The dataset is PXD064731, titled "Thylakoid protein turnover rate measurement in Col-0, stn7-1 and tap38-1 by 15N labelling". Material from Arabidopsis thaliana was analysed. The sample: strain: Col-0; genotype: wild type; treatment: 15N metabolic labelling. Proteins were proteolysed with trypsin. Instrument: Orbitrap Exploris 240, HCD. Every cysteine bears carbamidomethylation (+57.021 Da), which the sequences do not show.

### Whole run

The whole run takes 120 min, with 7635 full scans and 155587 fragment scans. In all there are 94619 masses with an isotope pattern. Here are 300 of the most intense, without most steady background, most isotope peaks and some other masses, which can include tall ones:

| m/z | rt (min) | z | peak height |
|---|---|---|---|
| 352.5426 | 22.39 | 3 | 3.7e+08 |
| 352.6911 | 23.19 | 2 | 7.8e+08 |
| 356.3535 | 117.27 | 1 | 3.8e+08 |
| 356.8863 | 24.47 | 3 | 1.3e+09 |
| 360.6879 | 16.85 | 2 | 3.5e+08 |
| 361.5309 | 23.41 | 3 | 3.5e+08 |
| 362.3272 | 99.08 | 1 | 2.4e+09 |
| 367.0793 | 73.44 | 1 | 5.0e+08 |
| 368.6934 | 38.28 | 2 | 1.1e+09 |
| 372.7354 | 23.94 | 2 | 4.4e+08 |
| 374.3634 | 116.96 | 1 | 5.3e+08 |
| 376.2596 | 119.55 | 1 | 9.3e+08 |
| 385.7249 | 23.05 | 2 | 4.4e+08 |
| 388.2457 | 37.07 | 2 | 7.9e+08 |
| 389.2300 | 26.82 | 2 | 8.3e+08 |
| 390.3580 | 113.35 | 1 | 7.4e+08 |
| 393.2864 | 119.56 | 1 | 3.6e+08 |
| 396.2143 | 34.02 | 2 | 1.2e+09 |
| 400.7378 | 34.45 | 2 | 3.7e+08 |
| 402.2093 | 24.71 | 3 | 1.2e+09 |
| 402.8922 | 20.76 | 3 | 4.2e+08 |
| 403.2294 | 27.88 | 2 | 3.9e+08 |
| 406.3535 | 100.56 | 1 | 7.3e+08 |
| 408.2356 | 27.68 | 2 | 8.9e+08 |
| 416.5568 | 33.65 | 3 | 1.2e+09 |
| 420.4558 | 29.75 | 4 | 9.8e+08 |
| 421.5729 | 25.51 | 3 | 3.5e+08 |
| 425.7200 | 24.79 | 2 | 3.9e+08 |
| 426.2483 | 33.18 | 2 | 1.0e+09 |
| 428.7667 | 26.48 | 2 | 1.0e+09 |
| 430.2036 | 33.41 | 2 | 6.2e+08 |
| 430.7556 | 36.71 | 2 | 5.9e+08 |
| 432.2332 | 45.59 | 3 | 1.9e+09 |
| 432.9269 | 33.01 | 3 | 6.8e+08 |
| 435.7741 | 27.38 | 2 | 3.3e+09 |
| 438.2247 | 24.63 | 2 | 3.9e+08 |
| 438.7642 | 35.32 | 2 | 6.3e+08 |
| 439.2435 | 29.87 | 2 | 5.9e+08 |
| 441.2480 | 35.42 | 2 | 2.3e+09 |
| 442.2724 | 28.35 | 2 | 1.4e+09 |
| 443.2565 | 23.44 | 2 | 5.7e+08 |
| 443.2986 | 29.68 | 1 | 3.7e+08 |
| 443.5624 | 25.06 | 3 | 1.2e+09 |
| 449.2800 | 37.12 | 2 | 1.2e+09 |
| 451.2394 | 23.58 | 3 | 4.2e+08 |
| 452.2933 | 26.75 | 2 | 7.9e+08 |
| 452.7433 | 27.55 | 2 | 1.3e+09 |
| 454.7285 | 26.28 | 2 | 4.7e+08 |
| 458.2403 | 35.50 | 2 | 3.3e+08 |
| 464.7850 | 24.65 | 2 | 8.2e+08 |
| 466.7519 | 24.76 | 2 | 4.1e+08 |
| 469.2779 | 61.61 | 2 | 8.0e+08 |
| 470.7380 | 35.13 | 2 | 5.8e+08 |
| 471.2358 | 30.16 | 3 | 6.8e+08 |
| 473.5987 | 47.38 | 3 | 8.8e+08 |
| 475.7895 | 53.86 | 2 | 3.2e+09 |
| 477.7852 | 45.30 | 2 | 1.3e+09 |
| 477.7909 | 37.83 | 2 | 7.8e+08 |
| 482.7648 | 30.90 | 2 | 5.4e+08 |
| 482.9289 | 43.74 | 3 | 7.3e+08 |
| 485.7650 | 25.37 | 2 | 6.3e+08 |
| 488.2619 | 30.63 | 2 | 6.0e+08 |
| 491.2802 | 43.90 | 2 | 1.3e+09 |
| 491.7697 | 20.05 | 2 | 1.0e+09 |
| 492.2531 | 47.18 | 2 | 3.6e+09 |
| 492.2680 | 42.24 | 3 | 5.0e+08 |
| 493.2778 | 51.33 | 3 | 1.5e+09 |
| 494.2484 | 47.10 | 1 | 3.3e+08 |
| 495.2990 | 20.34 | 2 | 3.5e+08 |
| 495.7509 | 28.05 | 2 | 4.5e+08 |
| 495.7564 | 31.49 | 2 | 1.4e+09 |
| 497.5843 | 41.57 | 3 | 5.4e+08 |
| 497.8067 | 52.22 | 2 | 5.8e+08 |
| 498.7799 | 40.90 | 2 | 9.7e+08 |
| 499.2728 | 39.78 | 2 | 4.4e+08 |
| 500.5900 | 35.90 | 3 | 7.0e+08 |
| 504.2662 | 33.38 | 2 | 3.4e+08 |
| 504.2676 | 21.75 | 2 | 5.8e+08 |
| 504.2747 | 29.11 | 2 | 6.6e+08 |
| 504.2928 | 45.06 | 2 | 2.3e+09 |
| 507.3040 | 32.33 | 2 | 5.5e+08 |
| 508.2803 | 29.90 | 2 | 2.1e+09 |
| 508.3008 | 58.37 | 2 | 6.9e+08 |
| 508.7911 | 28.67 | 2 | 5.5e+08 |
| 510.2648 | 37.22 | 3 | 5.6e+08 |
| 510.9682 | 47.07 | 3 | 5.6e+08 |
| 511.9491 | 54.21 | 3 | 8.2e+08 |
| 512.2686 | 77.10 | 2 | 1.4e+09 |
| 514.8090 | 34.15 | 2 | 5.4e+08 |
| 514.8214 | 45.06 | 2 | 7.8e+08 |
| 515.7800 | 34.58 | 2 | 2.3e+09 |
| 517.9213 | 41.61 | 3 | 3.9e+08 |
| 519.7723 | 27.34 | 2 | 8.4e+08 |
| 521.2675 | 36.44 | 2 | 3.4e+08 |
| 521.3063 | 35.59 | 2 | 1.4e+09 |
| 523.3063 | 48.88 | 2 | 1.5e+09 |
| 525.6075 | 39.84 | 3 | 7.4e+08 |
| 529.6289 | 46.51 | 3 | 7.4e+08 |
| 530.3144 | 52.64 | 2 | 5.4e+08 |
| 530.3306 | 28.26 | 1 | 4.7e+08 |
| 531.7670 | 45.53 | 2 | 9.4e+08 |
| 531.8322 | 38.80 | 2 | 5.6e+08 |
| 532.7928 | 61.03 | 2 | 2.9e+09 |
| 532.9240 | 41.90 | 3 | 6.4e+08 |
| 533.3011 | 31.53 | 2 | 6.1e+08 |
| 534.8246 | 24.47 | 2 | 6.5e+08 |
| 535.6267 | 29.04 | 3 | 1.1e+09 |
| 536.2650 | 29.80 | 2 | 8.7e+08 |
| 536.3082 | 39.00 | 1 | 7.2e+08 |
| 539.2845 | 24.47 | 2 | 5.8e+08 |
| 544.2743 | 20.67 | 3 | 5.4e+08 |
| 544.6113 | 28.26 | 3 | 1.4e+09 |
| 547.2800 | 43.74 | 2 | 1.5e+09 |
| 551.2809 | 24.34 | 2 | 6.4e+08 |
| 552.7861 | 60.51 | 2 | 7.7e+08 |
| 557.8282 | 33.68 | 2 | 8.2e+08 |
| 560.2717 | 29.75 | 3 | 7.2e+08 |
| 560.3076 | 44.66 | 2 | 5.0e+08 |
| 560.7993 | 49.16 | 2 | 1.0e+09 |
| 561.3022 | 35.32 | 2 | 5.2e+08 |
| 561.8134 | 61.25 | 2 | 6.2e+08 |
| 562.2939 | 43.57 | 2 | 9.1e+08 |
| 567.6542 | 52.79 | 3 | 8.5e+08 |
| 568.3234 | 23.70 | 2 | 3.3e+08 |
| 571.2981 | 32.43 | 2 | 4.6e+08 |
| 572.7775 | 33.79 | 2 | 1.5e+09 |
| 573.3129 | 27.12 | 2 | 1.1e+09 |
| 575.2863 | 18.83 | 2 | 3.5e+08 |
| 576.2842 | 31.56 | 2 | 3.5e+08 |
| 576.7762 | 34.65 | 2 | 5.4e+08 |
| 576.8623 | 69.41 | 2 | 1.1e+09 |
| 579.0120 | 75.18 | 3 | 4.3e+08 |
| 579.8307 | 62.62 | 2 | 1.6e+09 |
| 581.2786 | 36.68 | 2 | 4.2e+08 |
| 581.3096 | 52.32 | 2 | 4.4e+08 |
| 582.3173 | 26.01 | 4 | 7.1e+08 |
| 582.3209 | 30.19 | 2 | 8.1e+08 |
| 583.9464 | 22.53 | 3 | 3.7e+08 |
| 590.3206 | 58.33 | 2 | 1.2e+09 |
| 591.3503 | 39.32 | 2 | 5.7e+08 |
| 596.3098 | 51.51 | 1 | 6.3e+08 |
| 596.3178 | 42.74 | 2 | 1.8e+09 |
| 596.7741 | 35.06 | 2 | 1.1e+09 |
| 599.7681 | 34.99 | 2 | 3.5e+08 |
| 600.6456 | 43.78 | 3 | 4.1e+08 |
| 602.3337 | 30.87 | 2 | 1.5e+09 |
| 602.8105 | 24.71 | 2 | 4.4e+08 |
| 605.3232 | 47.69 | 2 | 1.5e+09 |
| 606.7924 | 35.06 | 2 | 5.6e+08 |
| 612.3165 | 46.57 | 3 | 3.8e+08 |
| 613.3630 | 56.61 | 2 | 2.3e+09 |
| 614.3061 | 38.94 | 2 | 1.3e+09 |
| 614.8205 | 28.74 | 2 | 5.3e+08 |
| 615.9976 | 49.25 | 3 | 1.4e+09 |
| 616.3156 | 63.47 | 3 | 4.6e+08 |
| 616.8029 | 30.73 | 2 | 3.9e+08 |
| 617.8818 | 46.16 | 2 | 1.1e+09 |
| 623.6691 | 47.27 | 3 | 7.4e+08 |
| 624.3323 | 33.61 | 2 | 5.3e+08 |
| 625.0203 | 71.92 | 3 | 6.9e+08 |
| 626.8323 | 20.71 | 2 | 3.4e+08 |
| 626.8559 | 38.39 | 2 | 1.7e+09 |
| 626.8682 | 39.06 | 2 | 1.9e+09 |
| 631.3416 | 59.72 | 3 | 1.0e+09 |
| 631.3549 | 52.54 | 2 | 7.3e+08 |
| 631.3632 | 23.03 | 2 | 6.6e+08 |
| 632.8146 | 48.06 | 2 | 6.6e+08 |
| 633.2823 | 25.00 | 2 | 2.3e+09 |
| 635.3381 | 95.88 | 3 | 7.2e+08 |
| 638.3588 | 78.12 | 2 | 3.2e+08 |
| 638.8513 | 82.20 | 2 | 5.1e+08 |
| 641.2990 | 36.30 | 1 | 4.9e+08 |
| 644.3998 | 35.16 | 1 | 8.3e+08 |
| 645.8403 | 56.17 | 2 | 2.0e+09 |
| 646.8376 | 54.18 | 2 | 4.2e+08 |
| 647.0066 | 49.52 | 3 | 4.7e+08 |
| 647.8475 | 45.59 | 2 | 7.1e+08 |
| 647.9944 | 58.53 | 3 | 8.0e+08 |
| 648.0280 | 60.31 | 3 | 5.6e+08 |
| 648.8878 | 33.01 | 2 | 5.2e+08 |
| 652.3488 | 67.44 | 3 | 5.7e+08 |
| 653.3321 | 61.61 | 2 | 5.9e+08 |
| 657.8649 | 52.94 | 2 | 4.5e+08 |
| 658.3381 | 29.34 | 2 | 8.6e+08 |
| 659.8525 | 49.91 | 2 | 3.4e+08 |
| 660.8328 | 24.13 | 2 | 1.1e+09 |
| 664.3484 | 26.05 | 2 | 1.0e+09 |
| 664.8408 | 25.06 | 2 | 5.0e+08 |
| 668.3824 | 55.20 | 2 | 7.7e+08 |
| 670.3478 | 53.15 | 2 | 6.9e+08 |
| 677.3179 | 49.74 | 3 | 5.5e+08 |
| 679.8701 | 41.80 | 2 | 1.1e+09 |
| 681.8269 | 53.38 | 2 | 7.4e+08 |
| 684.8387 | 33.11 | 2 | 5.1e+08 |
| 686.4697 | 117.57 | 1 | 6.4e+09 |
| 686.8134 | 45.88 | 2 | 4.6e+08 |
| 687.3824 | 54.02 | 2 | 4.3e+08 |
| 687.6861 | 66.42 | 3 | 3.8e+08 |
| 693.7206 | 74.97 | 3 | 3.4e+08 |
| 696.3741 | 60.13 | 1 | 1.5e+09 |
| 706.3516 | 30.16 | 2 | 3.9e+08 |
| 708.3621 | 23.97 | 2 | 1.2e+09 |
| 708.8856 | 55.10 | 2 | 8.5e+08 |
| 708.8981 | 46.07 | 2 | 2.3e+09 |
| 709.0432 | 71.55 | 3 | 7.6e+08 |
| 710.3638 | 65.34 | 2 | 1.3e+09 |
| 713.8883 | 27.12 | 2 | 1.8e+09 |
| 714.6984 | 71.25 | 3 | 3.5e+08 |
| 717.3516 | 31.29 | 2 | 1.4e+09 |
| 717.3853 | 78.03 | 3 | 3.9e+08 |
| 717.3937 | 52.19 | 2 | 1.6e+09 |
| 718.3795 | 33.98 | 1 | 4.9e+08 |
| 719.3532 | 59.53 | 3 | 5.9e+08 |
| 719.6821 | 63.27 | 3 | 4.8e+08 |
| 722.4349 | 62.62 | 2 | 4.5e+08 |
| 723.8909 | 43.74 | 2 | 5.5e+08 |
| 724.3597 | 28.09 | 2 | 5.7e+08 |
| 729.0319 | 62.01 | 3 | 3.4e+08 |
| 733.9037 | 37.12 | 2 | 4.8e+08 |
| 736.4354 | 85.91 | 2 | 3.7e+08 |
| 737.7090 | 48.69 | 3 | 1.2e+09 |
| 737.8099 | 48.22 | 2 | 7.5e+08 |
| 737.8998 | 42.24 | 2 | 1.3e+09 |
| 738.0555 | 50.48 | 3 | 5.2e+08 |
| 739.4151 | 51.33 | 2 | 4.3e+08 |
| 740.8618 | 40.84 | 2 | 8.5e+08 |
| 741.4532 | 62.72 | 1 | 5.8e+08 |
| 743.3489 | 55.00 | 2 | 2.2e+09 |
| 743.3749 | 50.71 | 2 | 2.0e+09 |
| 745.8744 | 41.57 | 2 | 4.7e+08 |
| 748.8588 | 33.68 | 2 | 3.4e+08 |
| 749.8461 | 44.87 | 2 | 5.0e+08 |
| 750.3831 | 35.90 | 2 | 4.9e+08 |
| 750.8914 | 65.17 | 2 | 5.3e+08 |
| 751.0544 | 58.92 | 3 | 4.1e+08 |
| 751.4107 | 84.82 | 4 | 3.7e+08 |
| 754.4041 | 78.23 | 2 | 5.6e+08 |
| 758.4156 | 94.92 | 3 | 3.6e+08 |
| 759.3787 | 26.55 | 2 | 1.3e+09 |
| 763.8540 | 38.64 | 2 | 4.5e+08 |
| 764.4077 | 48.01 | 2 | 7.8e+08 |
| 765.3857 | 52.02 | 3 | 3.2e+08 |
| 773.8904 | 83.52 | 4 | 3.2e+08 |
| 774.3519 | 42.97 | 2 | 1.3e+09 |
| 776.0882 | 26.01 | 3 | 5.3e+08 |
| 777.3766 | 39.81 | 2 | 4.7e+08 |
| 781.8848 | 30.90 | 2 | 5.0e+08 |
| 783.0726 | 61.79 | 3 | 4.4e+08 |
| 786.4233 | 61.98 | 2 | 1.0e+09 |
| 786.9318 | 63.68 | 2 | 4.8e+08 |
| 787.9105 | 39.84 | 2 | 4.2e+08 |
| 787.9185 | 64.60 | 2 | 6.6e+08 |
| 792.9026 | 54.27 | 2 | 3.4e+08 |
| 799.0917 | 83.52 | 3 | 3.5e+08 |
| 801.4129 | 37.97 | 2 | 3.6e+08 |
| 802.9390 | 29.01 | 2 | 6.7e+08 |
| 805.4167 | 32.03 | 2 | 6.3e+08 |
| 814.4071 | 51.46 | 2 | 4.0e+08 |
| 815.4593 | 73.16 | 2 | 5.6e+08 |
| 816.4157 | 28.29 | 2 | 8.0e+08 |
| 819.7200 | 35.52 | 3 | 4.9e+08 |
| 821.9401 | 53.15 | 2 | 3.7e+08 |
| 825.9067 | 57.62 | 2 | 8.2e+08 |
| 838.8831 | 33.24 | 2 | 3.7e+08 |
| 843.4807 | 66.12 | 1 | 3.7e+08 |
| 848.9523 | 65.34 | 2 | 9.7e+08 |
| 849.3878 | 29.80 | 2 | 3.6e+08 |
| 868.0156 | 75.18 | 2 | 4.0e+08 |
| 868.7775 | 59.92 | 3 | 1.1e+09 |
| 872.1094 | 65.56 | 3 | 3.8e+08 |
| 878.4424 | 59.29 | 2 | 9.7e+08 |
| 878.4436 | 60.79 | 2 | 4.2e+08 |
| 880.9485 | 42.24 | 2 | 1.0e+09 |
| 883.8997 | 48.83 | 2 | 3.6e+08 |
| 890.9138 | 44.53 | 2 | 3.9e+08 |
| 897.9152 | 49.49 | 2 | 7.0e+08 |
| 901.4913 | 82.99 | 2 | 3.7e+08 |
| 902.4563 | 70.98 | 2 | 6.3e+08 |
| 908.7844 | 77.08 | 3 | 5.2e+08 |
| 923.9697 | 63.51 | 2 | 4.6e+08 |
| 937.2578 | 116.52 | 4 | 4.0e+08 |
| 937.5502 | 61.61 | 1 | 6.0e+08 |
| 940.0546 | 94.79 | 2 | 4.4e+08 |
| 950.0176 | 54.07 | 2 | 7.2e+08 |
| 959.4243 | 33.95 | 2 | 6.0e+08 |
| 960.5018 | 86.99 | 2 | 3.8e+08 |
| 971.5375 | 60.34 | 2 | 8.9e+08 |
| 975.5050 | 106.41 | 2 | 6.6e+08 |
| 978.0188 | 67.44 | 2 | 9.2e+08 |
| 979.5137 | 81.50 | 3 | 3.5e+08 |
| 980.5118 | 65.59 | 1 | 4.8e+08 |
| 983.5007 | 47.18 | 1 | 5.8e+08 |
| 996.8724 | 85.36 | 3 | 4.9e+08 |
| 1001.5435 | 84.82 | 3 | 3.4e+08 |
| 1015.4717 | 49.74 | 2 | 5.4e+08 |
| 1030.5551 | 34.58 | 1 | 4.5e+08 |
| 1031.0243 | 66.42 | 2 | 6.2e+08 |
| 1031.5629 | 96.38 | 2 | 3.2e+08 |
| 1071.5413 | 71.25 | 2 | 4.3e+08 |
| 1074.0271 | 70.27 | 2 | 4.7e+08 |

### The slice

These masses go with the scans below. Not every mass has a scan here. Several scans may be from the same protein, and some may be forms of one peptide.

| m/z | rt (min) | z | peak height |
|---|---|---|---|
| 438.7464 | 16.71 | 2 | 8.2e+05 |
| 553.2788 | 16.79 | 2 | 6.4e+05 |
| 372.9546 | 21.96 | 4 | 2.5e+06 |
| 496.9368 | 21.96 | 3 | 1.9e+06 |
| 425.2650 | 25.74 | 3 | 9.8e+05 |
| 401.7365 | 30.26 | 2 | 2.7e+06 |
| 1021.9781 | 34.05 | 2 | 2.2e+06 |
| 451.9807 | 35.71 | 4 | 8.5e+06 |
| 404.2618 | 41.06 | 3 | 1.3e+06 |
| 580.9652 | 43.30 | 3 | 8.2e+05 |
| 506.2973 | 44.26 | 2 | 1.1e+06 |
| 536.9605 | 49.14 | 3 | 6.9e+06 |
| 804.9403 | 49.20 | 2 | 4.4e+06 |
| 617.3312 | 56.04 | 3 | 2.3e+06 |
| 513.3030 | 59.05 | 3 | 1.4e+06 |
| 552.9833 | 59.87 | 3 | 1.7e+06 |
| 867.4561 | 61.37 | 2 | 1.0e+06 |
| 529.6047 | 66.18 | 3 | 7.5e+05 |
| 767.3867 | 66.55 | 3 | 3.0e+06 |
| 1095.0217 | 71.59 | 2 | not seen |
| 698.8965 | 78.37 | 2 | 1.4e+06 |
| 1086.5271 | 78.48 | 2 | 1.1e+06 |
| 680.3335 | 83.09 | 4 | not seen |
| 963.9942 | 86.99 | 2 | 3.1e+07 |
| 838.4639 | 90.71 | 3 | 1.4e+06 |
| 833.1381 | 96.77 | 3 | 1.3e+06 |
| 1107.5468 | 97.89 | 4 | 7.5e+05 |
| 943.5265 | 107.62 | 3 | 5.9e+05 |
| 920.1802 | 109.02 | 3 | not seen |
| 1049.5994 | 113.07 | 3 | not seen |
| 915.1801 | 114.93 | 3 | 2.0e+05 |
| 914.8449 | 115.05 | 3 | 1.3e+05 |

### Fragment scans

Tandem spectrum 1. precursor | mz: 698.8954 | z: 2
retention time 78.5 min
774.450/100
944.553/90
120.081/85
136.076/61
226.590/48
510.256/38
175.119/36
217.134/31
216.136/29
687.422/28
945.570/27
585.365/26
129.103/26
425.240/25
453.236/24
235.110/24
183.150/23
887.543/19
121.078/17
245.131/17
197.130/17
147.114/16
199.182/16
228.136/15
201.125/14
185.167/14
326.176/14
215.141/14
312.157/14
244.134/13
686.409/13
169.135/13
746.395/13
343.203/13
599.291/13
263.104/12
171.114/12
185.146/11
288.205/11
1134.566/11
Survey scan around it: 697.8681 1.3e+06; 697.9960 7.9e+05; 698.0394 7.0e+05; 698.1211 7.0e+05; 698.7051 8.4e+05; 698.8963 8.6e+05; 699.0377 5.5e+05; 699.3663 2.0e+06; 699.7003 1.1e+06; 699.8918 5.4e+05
Fragment matches:
175.119  y_1 +R
288.205  y_2 +L
687.422  y_6
774.450  y_7 +S
887.543  y_8 +L
944.553  y_9 +G
453.236  b_4
510.256  b_5 +G
312.157  a_3
425.240  a_4
Candidate: [Gln->pyro-Glu]-QDIIGLSGQTLLR
Match probability: 99%

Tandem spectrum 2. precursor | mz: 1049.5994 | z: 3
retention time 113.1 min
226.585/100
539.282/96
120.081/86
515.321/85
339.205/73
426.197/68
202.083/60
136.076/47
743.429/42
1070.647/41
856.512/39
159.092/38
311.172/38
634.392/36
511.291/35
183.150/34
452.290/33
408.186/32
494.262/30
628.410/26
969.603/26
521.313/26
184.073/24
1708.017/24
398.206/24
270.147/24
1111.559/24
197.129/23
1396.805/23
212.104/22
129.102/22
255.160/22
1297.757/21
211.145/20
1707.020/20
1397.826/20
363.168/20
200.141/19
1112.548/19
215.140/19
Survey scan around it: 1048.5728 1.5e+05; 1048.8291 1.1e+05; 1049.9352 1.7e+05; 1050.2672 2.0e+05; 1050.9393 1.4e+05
Fragment matches:
515.321  y_5
628.410  y_6 +L
743.429  y_7 +D
856.512  y_8 +I
969.603  y_9 +L
1070.647  y_10 +T
1297.757  y_12 +NL
1707.020  y_16
426.197  b_4
539.282  b_5 +I
129.102  y_1-H2O
408.186  b_4-H2O
197.129  a_2
398.206  a_4
511.291  a_5
311.172  int PNV
339.205  int PIQ
452.290  int IPIQ
136.076  Imm-Y
1708.017  y_16 isotope
Candidate: [Gln->pyro-Glu]-QISNIPIQLSIYSPNVVNLTLIDLPGLTK
Match probability: 90%

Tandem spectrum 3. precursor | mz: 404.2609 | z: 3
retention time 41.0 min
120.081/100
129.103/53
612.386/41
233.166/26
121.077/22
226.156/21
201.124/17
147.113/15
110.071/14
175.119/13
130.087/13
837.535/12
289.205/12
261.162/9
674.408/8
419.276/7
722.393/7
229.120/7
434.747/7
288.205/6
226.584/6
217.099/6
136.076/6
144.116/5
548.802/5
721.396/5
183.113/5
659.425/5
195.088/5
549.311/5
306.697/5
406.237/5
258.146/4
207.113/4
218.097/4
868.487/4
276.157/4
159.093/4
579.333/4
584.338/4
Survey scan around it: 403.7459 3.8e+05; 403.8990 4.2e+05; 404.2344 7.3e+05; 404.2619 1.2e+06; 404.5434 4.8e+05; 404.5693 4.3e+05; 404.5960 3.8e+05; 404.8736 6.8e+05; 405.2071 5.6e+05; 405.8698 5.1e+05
Fragment matches:
175.119  y_1 +R
612.386  y_6
306.697  y_6++
837.535  y_8 +PK
419.276  y_8++
261.162  b_2 +IF
233.166  a_2
226.156  int PK
120.081  Imm-F
Candidate: IFIPKPGLIGR
Match probability: 90%

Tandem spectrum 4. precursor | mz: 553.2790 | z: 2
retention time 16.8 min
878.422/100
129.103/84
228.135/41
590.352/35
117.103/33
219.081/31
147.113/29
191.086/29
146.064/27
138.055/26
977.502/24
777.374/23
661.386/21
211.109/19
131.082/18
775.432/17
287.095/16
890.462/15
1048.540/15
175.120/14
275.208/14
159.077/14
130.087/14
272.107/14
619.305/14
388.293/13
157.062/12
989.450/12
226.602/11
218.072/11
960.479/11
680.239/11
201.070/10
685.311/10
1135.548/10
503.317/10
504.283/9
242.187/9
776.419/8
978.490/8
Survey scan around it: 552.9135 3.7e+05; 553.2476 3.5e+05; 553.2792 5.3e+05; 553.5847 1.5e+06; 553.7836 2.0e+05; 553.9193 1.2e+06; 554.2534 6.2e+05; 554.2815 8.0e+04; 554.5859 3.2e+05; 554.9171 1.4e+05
Fragment matches:
175.120  y_1 +R
504.283  y_4 +EVT
619.305  y_5 +D
777.374  y_7 +SA
878.422  y_8 +T
228.135  b_2 +VQ
989.450  y_9-NH3
211.109  b_2-NH3
Candidate: VQTSADEVTR
Match probability: 99%
Likely co-fragmented peptide: MSAM[Oxidation]SSASDNASDLKK (3+), giving y_1 147.113, b_2 219.081, y_2 275.208, y_3 388.293, y_4 503.317, y_5 590.352, y_6 661.386, y_7 775.432, y_8 890.462

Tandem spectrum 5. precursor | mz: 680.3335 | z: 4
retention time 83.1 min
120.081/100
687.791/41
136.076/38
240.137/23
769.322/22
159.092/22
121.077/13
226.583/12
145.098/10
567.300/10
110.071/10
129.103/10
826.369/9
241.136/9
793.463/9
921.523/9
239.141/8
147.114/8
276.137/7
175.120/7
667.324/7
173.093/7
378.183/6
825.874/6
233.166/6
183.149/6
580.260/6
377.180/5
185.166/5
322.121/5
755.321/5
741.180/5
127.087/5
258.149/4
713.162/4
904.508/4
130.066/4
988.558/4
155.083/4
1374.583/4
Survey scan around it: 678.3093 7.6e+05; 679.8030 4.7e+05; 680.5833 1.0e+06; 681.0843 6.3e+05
Fragment matches:
147.114  y_1 +K
567.300  y_4 +CFL
793.463  y_6 +LL
921.523  y_7 +Q
1374.583  b_12
687.791  b_12++
769.322  b_13++ +Y
825.874  b_14++ +L
129.103  y_1-H2O
904.508  y_7-NH3
276.137  int FQ
110.071  Imm-H
120.081  Imm-F
136.076  Imm-Y
826.369  b_14++ isotope
Candidate: SEHGNRFDTNTDYLFQLLCFLK
Match probability: 90%

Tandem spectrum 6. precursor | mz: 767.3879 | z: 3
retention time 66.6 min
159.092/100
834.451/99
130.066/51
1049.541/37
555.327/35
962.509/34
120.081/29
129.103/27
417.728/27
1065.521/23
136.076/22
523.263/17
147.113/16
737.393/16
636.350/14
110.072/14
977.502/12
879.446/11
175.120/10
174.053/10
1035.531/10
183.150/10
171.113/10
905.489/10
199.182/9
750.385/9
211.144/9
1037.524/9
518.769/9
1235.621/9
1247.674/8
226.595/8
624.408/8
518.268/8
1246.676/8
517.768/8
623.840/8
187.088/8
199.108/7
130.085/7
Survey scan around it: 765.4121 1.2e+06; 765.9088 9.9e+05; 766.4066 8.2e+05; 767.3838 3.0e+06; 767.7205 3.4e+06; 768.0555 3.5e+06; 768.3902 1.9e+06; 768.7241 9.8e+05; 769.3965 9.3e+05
Fragment matches:
175.120  y_1 +R
523.263  y_4 +SFN
636.350  y_5 +L
737.393  y_6 +T
834.451  y_7 +P
417.728  y_7++
905.489  y_8 +A
962.509  y_9 +G
1049.541  y_10 +S
1235.621  y_11 +W
879.446  b_9
1065.521  b_10 +W
211.144  b_2-NH3
1037.524  a_10
171.113  int PT-CO
199.108  int PT
120.081  Imm-F
159.092  Imm-W
Candidate: KVTSFAMGGWWSGAPTLSFNR
Match probability: 99%

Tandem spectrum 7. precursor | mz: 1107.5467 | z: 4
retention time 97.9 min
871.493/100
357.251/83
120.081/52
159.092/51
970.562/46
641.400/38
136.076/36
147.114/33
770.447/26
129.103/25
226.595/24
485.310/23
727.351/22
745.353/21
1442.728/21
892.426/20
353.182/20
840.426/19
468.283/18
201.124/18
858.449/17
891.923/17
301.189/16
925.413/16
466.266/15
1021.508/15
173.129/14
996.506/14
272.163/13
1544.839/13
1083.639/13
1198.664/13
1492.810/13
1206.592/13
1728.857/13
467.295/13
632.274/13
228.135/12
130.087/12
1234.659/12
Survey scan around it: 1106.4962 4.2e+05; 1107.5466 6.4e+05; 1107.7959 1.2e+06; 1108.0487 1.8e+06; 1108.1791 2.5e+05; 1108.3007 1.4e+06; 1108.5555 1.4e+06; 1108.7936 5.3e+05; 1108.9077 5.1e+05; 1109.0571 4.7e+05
Fragment matches:
147.114  y_1 +K
357.251  y_3 +PL
485.310  y_4 +Q
641.400  y_6 +GV
770.447  y_7 +E
871.493  y_8 +T
970.562  y_9 +V
1083.639  y_10 +L
1198.664  y_11 +D
1442.728  y_13 +DE
1728.857  y_16 +SAQ
201.124  b_2 +SL
272.163  b_3 +A
632.274  b_6 +ACE
745.353  b_7 +L
858.449  b_8 +L
1021.508  b_9 +Y
1206.592  b_11 +NA
129.103  y_1-H2O
130.087  y_1-NH3
468.283  y_4-NH3
727.351  b_7-H2O
840.426  b_8-H2O
173.129  a_2
228.135  int NL
120.081  Imm-F
136.076  Imm-Y
159.092  Imm-W
Candidate: SLAACELLYNAGYENLFWVQGGLESAQDEDLVTEGVQPLK
Match probability: 90%

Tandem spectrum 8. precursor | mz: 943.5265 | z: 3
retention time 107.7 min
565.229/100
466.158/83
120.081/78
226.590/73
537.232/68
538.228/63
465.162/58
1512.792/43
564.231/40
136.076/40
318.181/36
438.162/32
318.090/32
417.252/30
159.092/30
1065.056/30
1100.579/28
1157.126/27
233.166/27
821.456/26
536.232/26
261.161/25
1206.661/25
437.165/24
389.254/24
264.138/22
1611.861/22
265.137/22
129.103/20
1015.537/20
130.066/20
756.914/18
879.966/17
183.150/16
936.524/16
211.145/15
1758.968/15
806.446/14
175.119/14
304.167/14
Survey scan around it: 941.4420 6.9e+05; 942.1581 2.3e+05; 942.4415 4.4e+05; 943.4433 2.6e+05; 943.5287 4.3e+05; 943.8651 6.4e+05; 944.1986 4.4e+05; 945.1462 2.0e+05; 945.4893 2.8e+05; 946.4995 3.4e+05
Fragment matches:
175.119  y_1 +R
821.456  y_6
1015.537  y_8 +GH
1512.792  y_13
756.914  y_13++
1611.861  y_14 +V
806.446  y_14++
879.966  y_15++ +F
936.524  y_16++ +L
1065.056  y_19++ +ADA
1100.579  y_20++ +A
1157.126  y_21++ +L
261.161  b_2 +LF
318.181  b_3 +G
417.252  b_4 +V
1206.661  b_23++
233.166  a_2
389.254  a_4
304.167  int FGV
120.081  Imm-F
136.076  Imm-Y
Candidate: LFGVVLAADALFVGAQQLGHYIQELR
Match probability: 99%

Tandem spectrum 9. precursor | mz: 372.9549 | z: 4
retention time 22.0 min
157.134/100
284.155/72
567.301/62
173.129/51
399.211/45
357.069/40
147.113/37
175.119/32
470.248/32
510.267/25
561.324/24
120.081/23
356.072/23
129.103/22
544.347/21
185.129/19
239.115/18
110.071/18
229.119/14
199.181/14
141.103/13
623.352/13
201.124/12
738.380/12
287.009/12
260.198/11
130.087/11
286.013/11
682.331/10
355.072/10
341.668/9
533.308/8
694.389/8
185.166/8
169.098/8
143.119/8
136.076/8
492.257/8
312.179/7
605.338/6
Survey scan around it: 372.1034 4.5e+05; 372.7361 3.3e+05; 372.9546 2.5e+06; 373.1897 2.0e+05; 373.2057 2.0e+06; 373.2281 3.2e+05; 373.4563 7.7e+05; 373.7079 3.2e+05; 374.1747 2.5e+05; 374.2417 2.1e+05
Fragment matches:
175.119  y_1 +R
312.179  y_2 +H
399.211  y_3 +S
470.248  y_4 +A
567.301  y_5 +P
284.155  y_5++
682.331  y_6 +D
341.668  y_6++
185.129  b_2 +AL
694.389  b_7
157.134  a_2
141.103  int PA-CO
169.098  int PA
201.124  int ID-CO
229.119  int ID
239.115  int TH
110.071  Imm-H
Candidate: ALTHTGLIDPASHR
Match probability: 99%

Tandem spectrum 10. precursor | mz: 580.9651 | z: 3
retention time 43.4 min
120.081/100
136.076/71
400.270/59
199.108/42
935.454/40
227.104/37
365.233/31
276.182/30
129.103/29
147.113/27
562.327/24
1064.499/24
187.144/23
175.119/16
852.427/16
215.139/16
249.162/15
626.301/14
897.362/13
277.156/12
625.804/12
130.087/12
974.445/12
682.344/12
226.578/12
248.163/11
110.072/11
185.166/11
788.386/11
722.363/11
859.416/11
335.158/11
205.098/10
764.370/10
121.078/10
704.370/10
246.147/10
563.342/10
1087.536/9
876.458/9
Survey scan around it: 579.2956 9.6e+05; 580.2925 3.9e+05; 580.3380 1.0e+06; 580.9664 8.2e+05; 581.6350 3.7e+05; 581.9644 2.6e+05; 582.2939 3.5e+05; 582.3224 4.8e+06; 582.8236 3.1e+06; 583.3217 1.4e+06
Fragment matches:
175.119  y_1 +R
722.363  y_6
859.416  y_7 +H
974.445  y_8 +D
1087.536  y_9 +L
625.804  y_10++ +Y
682.344  y_11++ +L
215.139  b_2 +LT
187.144  a_2
110.072  Imm-H
120.081  Imm-F
136.076  Imm-Y
626.301  y_10++ isotope
Candidate: LTYLYLDHNQFTGR
Match probability: 99%

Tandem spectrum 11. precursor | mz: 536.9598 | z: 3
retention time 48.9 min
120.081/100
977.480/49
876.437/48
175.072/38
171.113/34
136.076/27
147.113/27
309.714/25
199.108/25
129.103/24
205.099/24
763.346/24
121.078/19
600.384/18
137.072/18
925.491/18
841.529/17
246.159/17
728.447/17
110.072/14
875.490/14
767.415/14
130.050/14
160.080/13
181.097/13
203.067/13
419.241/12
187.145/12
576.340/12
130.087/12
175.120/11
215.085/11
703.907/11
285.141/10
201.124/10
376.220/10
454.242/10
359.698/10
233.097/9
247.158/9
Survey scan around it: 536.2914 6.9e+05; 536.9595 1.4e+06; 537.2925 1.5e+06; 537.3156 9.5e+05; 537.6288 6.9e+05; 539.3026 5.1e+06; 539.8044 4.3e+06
Fragment matches:
147.113  y_1 +K
376.220  y_4 +ASA
576.340  y_6 +TV
875.490  y_9 +ADL
703.907  y_14++
203.067  b_2 +DS
129.103  y_1-H2O
130.087  y_1-NH3
201.124  y_2-NH3
175.072  a_2
110.072  Imm-H
Candidate: DSPALHIADLTVASAK
Match probability: 90%

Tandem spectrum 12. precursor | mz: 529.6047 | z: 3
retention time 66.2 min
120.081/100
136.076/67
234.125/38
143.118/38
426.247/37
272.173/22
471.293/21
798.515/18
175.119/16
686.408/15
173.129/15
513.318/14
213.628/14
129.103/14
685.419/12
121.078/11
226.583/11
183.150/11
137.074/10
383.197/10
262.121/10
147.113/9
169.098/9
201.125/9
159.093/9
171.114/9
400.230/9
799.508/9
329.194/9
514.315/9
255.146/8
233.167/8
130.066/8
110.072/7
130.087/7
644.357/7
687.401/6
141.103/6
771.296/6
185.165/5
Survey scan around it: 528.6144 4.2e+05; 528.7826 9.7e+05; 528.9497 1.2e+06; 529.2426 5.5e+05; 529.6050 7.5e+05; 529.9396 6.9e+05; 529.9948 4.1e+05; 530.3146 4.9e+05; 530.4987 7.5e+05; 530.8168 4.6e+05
Fragment matches:
175.119  y_1 +R
329.194  y_3 +PG
426.247  y_4 +P
213.628  y_4++
686.408  y_6 +FI
771.296  b_7-NH3
120.081  Imm-F
159.093  Imm-W
Candidate: NSGWEDVIFIPPGR
Match probability: 90%

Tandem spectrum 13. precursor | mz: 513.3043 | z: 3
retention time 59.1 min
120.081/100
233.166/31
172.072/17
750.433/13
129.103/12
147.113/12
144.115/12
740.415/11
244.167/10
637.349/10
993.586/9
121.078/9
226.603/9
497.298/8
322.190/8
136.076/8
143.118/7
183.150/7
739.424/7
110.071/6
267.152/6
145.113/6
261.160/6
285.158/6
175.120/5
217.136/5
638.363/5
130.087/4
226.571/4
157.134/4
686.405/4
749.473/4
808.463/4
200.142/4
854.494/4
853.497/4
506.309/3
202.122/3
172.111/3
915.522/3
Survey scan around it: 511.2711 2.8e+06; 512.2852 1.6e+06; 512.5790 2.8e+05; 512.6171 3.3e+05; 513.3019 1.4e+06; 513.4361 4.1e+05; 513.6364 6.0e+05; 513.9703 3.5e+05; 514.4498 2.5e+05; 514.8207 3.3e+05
Fragment matches:
147.113  y_1 +K
244.167  y_2 +P
749.473  y_7
993.586  y_9 +PF
497.298  y_9++
261.160  b_2 +FI
129.103  y_1-H2O
130.087  y_1-NH3
233.166  a_2
172.072  int GN
285.158  int IGN
322.190  int IAH
637.349  int PFAIAH
110.071  Imm-H
120.081  Imm-F
Candidate: FIGNIPFAIAHIPK
Match probability: 90%

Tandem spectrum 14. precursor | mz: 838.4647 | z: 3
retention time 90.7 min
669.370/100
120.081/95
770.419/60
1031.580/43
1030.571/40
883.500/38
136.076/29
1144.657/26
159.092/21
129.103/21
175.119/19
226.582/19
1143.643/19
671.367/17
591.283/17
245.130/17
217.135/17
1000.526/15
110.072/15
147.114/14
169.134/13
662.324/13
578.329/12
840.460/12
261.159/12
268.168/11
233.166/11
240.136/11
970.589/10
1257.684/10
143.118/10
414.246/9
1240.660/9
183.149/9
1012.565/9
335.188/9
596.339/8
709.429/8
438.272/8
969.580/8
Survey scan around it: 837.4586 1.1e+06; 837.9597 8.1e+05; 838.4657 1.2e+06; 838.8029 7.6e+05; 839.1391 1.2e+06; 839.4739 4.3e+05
Fragment matches:
175.119  y_1 +R
414.246  y_4 +PAA
669.370  y_7 +PSA
335.188  y_7++
770.419  y_8 +T
883.500  y_9 +I
1030.571  y_10 +F
1143.643  y_11 +L
591.283  b_6
662.324  b_7 +A
1000.526  b_11
1012.565  y_10-H2O
240.136  b_3-H2O
143.118  a_2
233.166  int LF-CO
261.159  int LF
268.168  int VAP
438.272  int PLGAV
120.081  Imm-F
1031.580  y_10 isotope
Candidate: GISM[Oxidation]SVAPLGAVSAILFITPSAPAAR
Match probability: 90%

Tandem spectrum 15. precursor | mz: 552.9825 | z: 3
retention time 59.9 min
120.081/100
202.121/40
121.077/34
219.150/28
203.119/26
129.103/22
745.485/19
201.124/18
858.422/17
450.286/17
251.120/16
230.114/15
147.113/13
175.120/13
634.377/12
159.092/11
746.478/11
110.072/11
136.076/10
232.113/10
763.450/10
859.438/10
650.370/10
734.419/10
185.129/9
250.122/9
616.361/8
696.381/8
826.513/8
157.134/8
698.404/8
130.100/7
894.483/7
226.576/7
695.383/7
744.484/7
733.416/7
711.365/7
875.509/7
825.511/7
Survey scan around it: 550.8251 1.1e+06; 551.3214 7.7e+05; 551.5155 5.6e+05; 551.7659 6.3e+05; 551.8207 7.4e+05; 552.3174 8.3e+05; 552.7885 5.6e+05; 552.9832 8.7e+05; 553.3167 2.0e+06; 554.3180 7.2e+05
Fragment matches:
147.113  y_1 +K
650.370  y_5
763.450  y_6 +L
450.286  b_4
634.377  b_6 +PS
894.483  b_8 +PY
129.103  y_1-H2O
616.361  b_6-H2O
120.081  Imm-F
136.076  Imm-Y
159.092  Imm-W
Candidate: RPPVPSPYLGFLWK
Match probability: 90%

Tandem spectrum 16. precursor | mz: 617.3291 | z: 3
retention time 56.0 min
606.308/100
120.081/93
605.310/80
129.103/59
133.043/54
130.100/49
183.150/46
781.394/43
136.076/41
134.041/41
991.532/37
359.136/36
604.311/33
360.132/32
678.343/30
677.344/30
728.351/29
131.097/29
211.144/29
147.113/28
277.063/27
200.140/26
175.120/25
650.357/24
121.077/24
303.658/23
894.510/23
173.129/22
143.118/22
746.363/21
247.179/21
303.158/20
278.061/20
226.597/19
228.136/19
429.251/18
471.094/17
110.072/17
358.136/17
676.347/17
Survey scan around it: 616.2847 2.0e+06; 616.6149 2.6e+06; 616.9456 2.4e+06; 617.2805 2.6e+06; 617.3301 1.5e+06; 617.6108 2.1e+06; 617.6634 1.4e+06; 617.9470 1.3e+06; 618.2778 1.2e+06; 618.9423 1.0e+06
Fragment matches:
147.113  y_1 +K
650.357  y_6
781.394  y_7 +M
991.532  y_9 +PL
746.363  b_8
129.103  y_1-H2O
200.140  y_2-H2O
728.351  b_8-H2O
110.072  Imm-H
120.081  Imm-F
Candidate: ANHPPAASLPLMFIDGAK
Match probability: 90%

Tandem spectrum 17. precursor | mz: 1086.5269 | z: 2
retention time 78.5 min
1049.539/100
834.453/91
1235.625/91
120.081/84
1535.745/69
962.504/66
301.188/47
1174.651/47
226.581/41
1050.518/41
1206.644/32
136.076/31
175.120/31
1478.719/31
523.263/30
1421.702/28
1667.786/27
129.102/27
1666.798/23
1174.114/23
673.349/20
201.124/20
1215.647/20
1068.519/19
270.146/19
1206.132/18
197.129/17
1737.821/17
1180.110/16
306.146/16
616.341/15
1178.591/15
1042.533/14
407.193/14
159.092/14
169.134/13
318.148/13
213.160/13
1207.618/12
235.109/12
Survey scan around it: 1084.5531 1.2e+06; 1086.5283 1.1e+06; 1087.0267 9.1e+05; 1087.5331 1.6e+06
Relative to scan 6, this peptide measures about 128.10 Da lighter. Recurring here: scan 6's y_1, y_4, y_7, y_9, y_10 and y_11.
Fragment matches:
175.120  y_1 +R
523.263  y_4 +SFN
834.453  y_7 +PTL
962.504  y_9 +GA
1049.539  y_10 +S
1235.625  y_11 +W
1421.702  y_12 +W
1478.719  y_13 +G
1535.745  y_14 +G
1666.798  y_15 +M
1737.821  y_16 +A
201.124  b_2 +VT
270.146  b_3-H2O
235.109  int SF
306.146  int SFA
407.193  int TSFA
120.081  Imm-F
159.092  Imm-W
Candidate: VTSFAMGGWWSGAPTLSFNR
Match probability: 99%

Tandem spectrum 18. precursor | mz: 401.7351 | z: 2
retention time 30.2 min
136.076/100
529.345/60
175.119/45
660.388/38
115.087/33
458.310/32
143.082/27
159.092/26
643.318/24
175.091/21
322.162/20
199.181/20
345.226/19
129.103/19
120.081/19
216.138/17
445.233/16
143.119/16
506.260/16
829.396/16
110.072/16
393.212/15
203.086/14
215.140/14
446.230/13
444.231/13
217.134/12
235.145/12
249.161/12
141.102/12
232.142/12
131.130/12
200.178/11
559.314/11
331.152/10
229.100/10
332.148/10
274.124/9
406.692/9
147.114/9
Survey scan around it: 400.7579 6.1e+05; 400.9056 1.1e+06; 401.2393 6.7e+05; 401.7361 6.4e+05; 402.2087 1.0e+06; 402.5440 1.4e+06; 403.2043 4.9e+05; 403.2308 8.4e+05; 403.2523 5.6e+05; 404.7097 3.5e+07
Fragment matches:
175.119  y_1 +R
232.142  y_2 +G
345.226  y_3 +L
458.310  y_4 +L
529.345  y_5 +A
660.388  y_6 +M
143.082  b_2 +AA
274.124  b_3 +M
115.087  a_2
Candidate: AAMALLGR
Match probability: 99%

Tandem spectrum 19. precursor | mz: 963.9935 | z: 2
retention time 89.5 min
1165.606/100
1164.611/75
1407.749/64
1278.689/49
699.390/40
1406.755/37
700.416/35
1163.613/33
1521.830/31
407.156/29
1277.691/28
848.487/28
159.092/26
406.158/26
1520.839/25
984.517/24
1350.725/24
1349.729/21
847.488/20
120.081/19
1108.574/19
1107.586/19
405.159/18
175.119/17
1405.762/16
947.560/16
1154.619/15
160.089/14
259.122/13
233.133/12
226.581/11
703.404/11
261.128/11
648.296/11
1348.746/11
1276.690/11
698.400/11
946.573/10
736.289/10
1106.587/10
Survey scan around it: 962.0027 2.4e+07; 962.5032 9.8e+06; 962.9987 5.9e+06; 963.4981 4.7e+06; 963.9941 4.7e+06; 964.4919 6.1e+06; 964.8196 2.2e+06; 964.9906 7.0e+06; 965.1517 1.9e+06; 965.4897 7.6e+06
Fragment matches: no assignments
Candidate: no peptide assigned

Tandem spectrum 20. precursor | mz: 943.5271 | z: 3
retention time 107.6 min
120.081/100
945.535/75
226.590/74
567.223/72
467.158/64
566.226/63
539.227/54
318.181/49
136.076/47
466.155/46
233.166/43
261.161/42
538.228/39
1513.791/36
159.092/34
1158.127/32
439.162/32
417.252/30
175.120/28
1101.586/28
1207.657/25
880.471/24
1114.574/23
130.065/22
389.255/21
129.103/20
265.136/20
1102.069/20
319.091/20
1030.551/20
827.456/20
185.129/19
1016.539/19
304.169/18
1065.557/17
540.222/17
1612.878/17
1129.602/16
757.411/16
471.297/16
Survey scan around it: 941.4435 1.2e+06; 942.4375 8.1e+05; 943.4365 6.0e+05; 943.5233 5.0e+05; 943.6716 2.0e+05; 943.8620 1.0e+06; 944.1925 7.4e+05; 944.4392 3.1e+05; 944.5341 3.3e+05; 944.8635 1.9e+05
The same precursor as scan 8 and at about the same time. Recurring here: scan 8's b_2, b_3, b_4 and y_1.
Fragment matches:
175.120  y_1 +R
261.161  b_2 +LF
318.181  b_3 +G
417.252  b_4 +V
233.166  a_2
389.255  a_4
120.081  Imm-F
136.076  Imm-Y
Candidate: LFGVVLAADALFVGAQQLGHYIQELR
Match probability: 60%
Other possibilities: another sequence or form - 40%

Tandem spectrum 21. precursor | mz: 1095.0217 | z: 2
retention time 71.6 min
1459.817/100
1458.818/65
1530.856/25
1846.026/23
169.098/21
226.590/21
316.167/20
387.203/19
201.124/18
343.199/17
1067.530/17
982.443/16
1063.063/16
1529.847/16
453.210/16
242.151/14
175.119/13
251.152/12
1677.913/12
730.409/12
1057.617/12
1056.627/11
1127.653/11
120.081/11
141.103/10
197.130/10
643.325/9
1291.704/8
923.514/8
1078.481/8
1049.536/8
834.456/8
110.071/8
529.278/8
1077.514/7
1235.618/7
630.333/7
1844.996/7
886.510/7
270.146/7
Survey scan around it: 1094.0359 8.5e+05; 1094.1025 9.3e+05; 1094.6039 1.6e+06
Fragment matches:
175.119  y_1 +R
834.456  y_7
1049.536  y_10 +SGA
1235.618  y_11 +W
201.124  b_2 +VT
270.146  b_3-H2O
120.081  Imm-F
Candidate: VTSFAM[Oxidation]GGWWSGAPTLSFNR picked at isotope +1
Match probability: 75%
Other possibilities: VTSFAMGGW[Oxidation]WSGAPTLSFNR picked at isotope +1 - 10%
Same sequence; the site is what is uncertain.

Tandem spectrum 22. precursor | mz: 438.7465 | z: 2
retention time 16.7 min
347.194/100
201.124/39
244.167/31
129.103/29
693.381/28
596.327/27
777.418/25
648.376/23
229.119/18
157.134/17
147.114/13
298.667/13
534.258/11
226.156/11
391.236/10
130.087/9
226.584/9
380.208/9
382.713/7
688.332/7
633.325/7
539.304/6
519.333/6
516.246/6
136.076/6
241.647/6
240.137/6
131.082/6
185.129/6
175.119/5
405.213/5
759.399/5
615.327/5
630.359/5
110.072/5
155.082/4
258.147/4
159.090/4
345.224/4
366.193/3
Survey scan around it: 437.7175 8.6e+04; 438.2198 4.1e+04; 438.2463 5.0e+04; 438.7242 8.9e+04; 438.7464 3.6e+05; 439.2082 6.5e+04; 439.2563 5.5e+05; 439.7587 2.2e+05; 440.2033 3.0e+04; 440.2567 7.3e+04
Fragment matches:
147.114  y_1 +K
244.167  y_2 +P
391.236  y_3 +F
519.333  y_4 +K
648.376  y_5 +E
777.418  y_6 +E
229.119  b_2 +VE
633.325  b_5 +EKF
129.103  y_1-H2O
130.087  y_1-NH3
226.156  y_2-H2O
630.359  y_5-H2O
380.208  y_6-H2O++
201.124  a_2
405.213  int EKF
534.258  int EEKF
Candidate: VEEKFPK
Match probability: 99%

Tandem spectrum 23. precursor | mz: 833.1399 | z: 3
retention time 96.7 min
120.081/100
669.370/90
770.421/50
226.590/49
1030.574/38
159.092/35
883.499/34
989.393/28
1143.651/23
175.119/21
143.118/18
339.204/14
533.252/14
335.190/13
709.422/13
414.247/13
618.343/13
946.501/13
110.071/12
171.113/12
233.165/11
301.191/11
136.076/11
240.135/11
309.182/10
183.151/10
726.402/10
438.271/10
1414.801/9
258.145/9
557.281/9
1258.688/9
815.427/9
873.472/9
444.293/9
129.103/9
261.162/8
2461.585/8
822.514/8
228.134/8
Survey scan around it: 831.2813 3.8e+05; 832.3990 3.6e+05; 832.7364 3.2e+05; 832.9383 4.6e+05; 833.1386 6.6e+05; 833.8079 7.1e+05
Relative to scan 14, this peptide measures about 15.97 Da lighter. Recurring here: scan 14's y_1, y_4, y_7, y_7++, y_8, y_9, y_10 and y_11.
Fragment matches:
175.119  y_1 +R
414.247  y_4 +PAA
669.370  y_7 +PSA
335.190  y_7++
770.421  y_8 +T
883.499  y_9 +I
1030.574  y_10 +F
1143.651  y_11 +L
1414.801  y_14 +SAI
171.113  b_2 +GI
258.145  b_3 +S
240.135  b_3-H2O
557.281  b_6-H2O
143.118  a_2
228.134  int GAV
233.165  int LF-CO
261.162  int LF
339.204  int APLG
438.271  int PLGAV
120.081  Imm-F
Candidate: GISMSVAPLGAVSAILFITPSAPAAR
Match probability: 90%

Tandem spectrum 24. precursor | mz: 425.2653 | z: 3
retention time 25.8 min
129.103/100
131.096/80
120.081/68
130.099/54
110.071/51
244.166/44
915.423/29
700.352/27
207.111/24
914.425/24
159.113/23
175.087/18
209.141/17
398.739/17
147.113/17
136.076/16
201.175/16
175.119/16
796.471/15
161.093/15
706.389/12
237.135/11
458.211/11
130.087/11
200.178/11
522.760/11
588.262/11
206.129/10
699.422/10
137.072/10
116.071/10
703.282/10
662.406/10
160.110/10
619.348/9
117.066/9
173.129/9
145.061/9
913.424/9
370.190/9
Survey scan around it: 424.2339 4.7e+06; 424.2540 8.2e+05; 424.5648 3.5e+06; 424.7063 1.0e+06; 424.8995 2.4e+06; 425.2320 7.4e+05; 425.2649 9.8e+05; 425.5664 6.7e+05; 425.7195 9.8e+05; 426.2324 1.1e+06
Fragment matches:
175.119  y_1 +R
699.422  y_6
796.471  y_7 +P
398.739  y_7++
237.135  b_2 +HV
209.141  a_2
110.071  Imm-H
Candidate: HVIKPPNLSLR
Match probability: 90%

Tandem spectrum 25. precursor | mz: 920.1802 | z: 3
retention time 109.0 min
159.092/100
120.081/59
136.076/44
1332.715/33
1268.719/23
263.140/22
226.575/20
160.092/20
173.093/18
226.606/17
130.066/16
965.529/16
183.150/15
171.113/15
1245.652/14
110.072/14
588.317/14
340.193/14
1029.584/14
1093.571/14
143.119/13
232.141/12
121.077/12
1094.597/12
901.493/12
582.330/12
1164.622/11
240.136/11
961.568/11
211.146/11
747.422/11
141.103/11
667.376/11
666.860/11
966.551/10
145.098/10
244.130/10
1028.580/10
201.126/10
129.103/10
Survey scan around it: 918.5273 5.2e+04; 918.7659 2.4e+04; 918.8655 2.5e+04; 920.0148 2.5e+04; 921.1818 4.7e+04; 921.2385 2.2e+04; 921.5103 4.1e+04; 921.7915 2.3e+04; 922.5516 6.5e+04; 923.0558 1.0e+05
Fragment matches:
232.141  y_2 +GR
747.422  y_7
965.529  y_9 +FA
1164.622  y_12 +AGA
1332.715  y_14 +PA
666.860  y_14++
173.093  b_2 +TA
244.130  b_3 +A
1029.584  y_11-CH4SO
1268.719  y_14-CH4SO
582.330  b_7-H2O
145.098  a_2
143.119  int LG-CO
171.113  int LG
201.126  int LS
240.136  int PAA
120.081  Imm-F
159.092  Imm-W
Candidate: TAAATALLLSDVIWPAAGAFAAM[Oxidation]ALLGR
Match probability: 90%

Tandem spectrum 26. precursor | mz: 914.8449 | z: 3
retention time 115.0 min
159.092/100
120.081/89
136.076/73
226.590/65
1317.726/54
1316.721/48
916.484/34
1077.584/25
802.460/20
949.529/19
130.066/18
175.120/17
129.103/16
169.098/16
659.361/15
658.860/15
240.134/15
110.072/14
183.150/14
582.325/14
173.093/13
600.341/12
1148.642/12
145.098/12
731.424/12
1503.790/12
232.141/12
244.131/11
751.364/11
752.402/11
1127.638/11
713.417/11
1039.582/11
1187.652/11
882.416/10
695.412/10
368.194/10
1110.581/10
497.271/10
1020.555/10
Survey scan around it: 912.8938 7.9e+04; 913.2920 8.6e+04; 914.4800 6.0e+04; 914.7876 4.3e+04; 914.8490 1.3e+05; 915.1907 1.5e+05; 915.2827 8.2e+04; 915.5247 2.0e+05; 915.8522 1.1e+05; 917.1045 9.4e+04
Relative to scan 25, this peptide measures about 16.01 Da lighter. Shared peaks include scan 25's b_2, b_3 and y_2. Moved by the same mass, divided by the ion's charge: scan 25's y_7 to 731.424, y_9 to 949.529, y_14 to 1316.721, y_14++ to 658.860.
Fragment matches:
175.120  y_1 +R
232.141  y_2 +G
731.424  y_7
802.460  y_8 +A
949.529  y_9 +F
1020.555  y_10 +A
1077.584  y_11 +G
1148.642  y_12 +A
1316.721  y_14 +PA
658.860  y_14++
173.093  b_2 +TA
244.131  b_3 +A
600.341  b_7
713.417  b_8 +L
1127.638  b_12
582.325  b_7-H2O
695.412  b_8-H2O
145.098  a_2
169.098  int PA
240.134  int PAA
368.194  int PAAGA
120.081  Imm-F
159.092  Imm-W
659.361  y_14++ isotope
1317.726  y_14 isotope
Candidate: TAAATALLLSDVIWPAAGAFAAMALLGR
Match probability: 98%

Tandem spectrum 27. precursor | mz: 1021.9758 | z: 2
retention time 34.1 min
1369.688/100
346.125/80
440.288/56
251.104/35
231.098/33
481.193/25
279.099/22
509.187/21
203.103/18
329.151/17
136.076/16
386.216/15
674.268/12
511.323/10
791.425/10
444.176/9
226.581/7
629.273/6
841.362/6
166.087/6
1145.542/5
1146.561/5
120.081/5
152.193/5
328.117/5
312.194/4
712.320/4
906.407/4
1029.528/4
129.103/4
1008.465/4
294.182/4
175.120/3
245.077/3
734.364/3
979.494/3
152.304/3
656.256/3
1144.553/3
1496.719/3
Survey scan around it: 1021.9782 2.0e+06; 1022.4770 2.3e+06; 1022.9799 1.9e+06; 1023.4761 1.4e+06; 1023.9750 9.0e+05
Fragment matches:
175.120  y_1 +R
1029.528  y_9
120.081  Imm-F
136.076  Imm-Y
Candidate: EQEYFETSPEYGHLASR
Match probability: 30%
Other possibilities: SSYCLCKNGEERRPMR - 25%; another sequence or form - 45%
The evidence is split between these peptides.

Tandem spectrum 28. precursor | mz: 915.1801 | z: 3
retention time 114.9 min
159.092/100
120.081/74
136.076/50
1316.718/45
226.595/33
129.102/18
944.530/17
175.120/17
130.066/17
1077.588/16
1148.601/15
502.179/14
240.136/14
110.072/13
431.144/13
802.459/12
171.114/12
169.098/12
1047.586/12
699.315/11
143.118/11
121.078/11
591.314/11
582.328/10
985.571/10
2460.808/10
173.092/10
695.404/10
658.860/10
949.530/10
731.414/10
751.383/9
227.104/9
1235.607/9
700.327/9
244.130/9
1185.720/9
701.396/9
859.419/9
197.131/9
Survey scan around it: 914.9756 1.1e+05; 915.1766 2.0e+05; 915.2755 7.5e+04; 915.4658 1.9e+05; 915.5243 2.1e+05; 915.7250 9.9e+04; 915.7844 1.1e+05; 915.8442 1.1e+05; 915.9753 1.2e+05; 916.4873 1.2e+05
Fragment matches:
175.120  y_1 +R
802.459  y_8
949.530  y_9 +F
1077.588  y_11 +GA
1316.718  y_14 +PAA
658.860  y_14++
173.092  b_2 +TA
244.130  b_3 +A
582.328  b_7-H2O
695.404  b_8-H2O
143.118  int LG-CO
169.098  int PA
171.114  int LG
240.136  int PAA
120.081  Imm-F
159.092  Imm-W
Candidate: TAAATALLLSDVIWPAAGAFAAMALLGR picked at isotope +1
Match probability: 90%

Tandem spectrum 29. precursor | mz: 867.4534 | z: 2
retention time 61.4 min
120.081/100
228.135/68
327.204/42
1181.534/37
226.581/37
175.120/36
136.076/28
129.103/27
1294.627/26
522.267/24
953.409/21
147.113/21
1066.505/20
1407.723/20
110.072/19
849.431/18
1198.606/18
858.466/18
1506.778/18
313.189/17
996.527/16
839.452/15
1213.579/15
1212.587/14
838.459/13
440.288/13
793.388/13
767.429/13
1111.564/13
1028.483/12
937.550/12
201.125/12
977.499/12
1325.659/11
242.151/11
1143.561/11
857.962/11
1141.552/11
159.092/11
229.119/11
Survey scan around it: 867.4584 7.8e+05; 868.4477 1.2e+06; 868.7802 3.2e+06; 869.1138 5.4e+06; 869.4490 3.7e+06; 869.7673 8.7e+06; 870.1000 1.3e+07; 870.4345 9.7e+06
Fragment matches:
175.120  y_1 +R
522.267  y_4 +YPS
793.388  y_7 +GVD
953.409  y_8 +C
1066.505  y_9 +I
1181.534  y_10 +D
1294.627  y_11 +I
1506.778  y_13 +VL
228.135  b_2 +VQ
327.204  b_3 +V
440.288  b_4 +L
201.125  int ID-CO
229.119  int ID
136.076  Imm-Y
Candidate: VQVLIDICGVDYPSR
Match probability: 99%
Likely co-fragmented peptide: ADFGGSSDGTAFNFLAR (2+), giving y_6 767.429, y_7 838.459, y_9 996.527, y_10 1111.564

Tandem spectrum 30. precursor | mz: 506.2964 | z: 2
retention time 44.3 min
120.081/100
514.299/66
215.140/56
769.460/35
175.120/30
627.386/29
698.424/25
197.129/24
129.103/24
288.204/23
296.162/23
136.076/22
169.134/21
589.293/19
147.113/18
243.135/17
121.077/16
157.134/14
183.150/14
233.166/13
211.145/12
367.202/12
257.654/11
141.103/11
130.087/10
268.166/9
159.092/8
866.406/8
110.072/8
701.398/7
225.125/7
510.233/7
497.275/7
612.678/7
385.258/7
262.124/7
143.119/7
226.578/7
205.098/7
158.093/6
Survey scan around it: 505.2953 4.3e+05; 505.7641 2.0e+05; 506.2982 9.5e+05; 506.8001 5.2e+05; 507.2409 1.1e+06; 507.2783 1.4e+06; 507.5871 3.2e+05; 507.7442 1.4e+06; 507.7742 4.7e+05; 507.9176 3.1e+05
Fragment matches:
175.120  y_1 +R
288.204  y_2 +L
514.299  y_4 +PE
257.654  y_4++
627.386  y_5 +L
698.424  y_6 +A
769.460  y_7 +A
243.135  b_2 +EL
158.093  y_1-NH3
497.275  y_4-NH3
225.125  b_2-H2O
296.162  b_3-H2O
367.202  b_4-H2O
215.140  a_2
183.150  int LP-CO
211.145  int LP
Candidate: ELAALPELR
Match probability: 99%

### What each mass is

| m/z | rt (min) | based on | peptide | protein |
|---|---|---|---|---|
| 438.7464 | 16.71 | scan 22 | VEEKFPK | STR11 |
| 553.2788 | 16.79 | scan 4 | VQTSADEVTR | NAD9 |
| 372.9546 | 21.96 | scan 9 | ALTHTGLIDPASHR | hypothetical protein (A0A384LA38) |
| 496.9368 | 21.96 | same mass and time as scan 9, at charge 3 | ALTHTGLIDPASHR | hypothetical protein (A0A384LA38) |
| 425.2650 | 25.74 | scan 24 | HVIKPPNLSLR | FTSHI2 |
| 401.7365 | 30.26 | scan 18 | AAMALLGR | HPP transmembrane region domain-containing protein (Q8LAK4) |
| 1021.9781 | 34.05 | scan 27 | EQEYFETSPEYGHLASR (only a guess) | DRP1C, if the peptide is right |
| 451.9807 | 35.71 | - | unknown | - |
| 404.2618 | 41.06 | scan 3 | IFIPKPGLIGR | FTSHI2 |
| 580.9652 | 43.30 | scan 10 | LTYLYLDHNQFTGR | MFB13.23 |
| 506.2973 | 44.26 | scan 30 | ELAALPELR | MFB13.23 |
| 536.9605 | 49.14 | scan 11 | DSPALHIADLTVASAK | TSN2 |
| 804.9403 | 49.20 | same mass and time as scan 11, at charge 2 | DSPALHIADLTVASAK | TSN2 |
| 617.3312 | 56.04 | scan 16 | ANHPPAASLPLMFIDGAK | HPP transmembrane region domain-containing protein (Q8LAK4) |
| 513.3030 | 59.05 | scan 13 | FIGNIPFAIAHIPK | MFB13.23 |
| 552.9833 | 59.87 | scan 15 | RPPVPSPYLGFLWK | FTSHI2 |
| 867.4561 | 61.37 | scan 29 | VQVLIDICGVDYPSR | NAD9 |
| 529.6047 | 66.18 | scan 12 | NSGWEDVIFIPPGR | TIC22 |
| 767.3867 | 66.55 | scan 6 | KVTSFAMGGWWSGAPTLSFNR | STR11 |
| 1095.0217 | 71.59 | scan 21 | VTSFAM[Oxidation]GGWWSGAPTLSFNR picked at isotope +1 (site uncertain) | STR11 |
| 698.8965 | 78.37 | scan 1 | [Gln->pyro-Glu]-QDIIGLSGQTLLR | hypothetical protein (A0A384LA38) |
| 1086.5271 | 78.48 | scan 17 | VTSFAMGGWWSGAPTLSFNR | STR11 |
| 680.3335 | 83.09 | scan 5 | SEHGNRFDTNTDYLFQLLCFLK | NAD9 |
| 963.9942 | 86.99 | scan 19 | unknown | - |
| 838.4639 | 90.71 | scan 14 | GISM[Oxidation]SVAPLGAVSAILFITPSAPAAR | HPP transmembrane region domain-containing protein (Q8LAK4) |
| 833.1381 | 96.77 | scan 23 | GISMSVAPLGAVSAILFITPSAPAAR | HPP transmembrane region domain-containing protein (Q8LAK4) |
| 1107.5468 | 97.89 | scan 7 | SLAACELLYNAGYENLFWVQGGLESAQDEDLVTEGVQPLK | STR11 |
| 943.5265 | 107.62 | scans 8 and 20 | LFGVVLAADALFVGAQQLGHYIQELR | STR11 |
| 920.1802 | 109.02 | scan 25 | TAAATALLLSDVIWPAAGAFAAM[Oxidation]ALLGR | HPP transmembrane region domain-containing protein (Q8LAK4) |
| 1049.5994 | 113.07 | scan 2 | [Gln->pyro-Glu]-QISNIPIQLSIYSPNVVNLTLIDLPGLTK | DRP1C |
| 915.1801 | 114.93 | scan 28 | TAAATALLLSDVIWPAAGAFAAMALLGR picked at isotope +1 | HPP transmembrane region domain-containing protein (Q8LAK4) |
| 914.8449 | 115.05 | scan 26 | TAAATALLLSDVIWPAAGAFAAMALLGR | HPP transmembrane region domain-containing protein (Q8LAK4) |

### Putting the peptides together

- Scans 1 and 9: 2 peptides of hypothetical protein (AXX17_At3g07450, A0A384LA38). These scans cover residues 58-84 of its 159 residues.
- Scans 3, 15 and 24: 3 peptides of Probable inactive ATP-dependent zinc metalloprotease FTSHI 2, chloroplastic (FTSHI2, A8MPR5). These scans cover residues 132-142, 194-207 and 575-585 of its 876 residues.
- Scans 4, 5 and 29: 3 peptides of NADH dehydrogenase [ubiquinone] iron-sulfur protein 3 (NAD9, Q95748). These scans cover residues 25-46, 53-67 and 88-97 of its 190 residues.
- Scans 6, 7, 8, 17, 21 and 22: 5 peptides of Rhodanese-like domain-containing protein 11, chloroplastic (STR11, Q0WWT7). These scans cover residues 144-164, 170-176, 190-229 and 265-290 of its 292 residues. Scan 20 may belong here too.
- Scans 10, 13 and 30: 3 peptides of Leucine-rich repeat (LRR) family protein (MFB13.23, F4K217). These scans cover residues 177-185 and 269-296 of its 339 residues.
- Scans 14, 16, 18, 23, 25, 26 and 28: 4 peptides of HPP transmembrane region domain-containing protein (Q8LAK4). These scans cover residues 84-111, 120-145 and 190-207 of its 243 residues.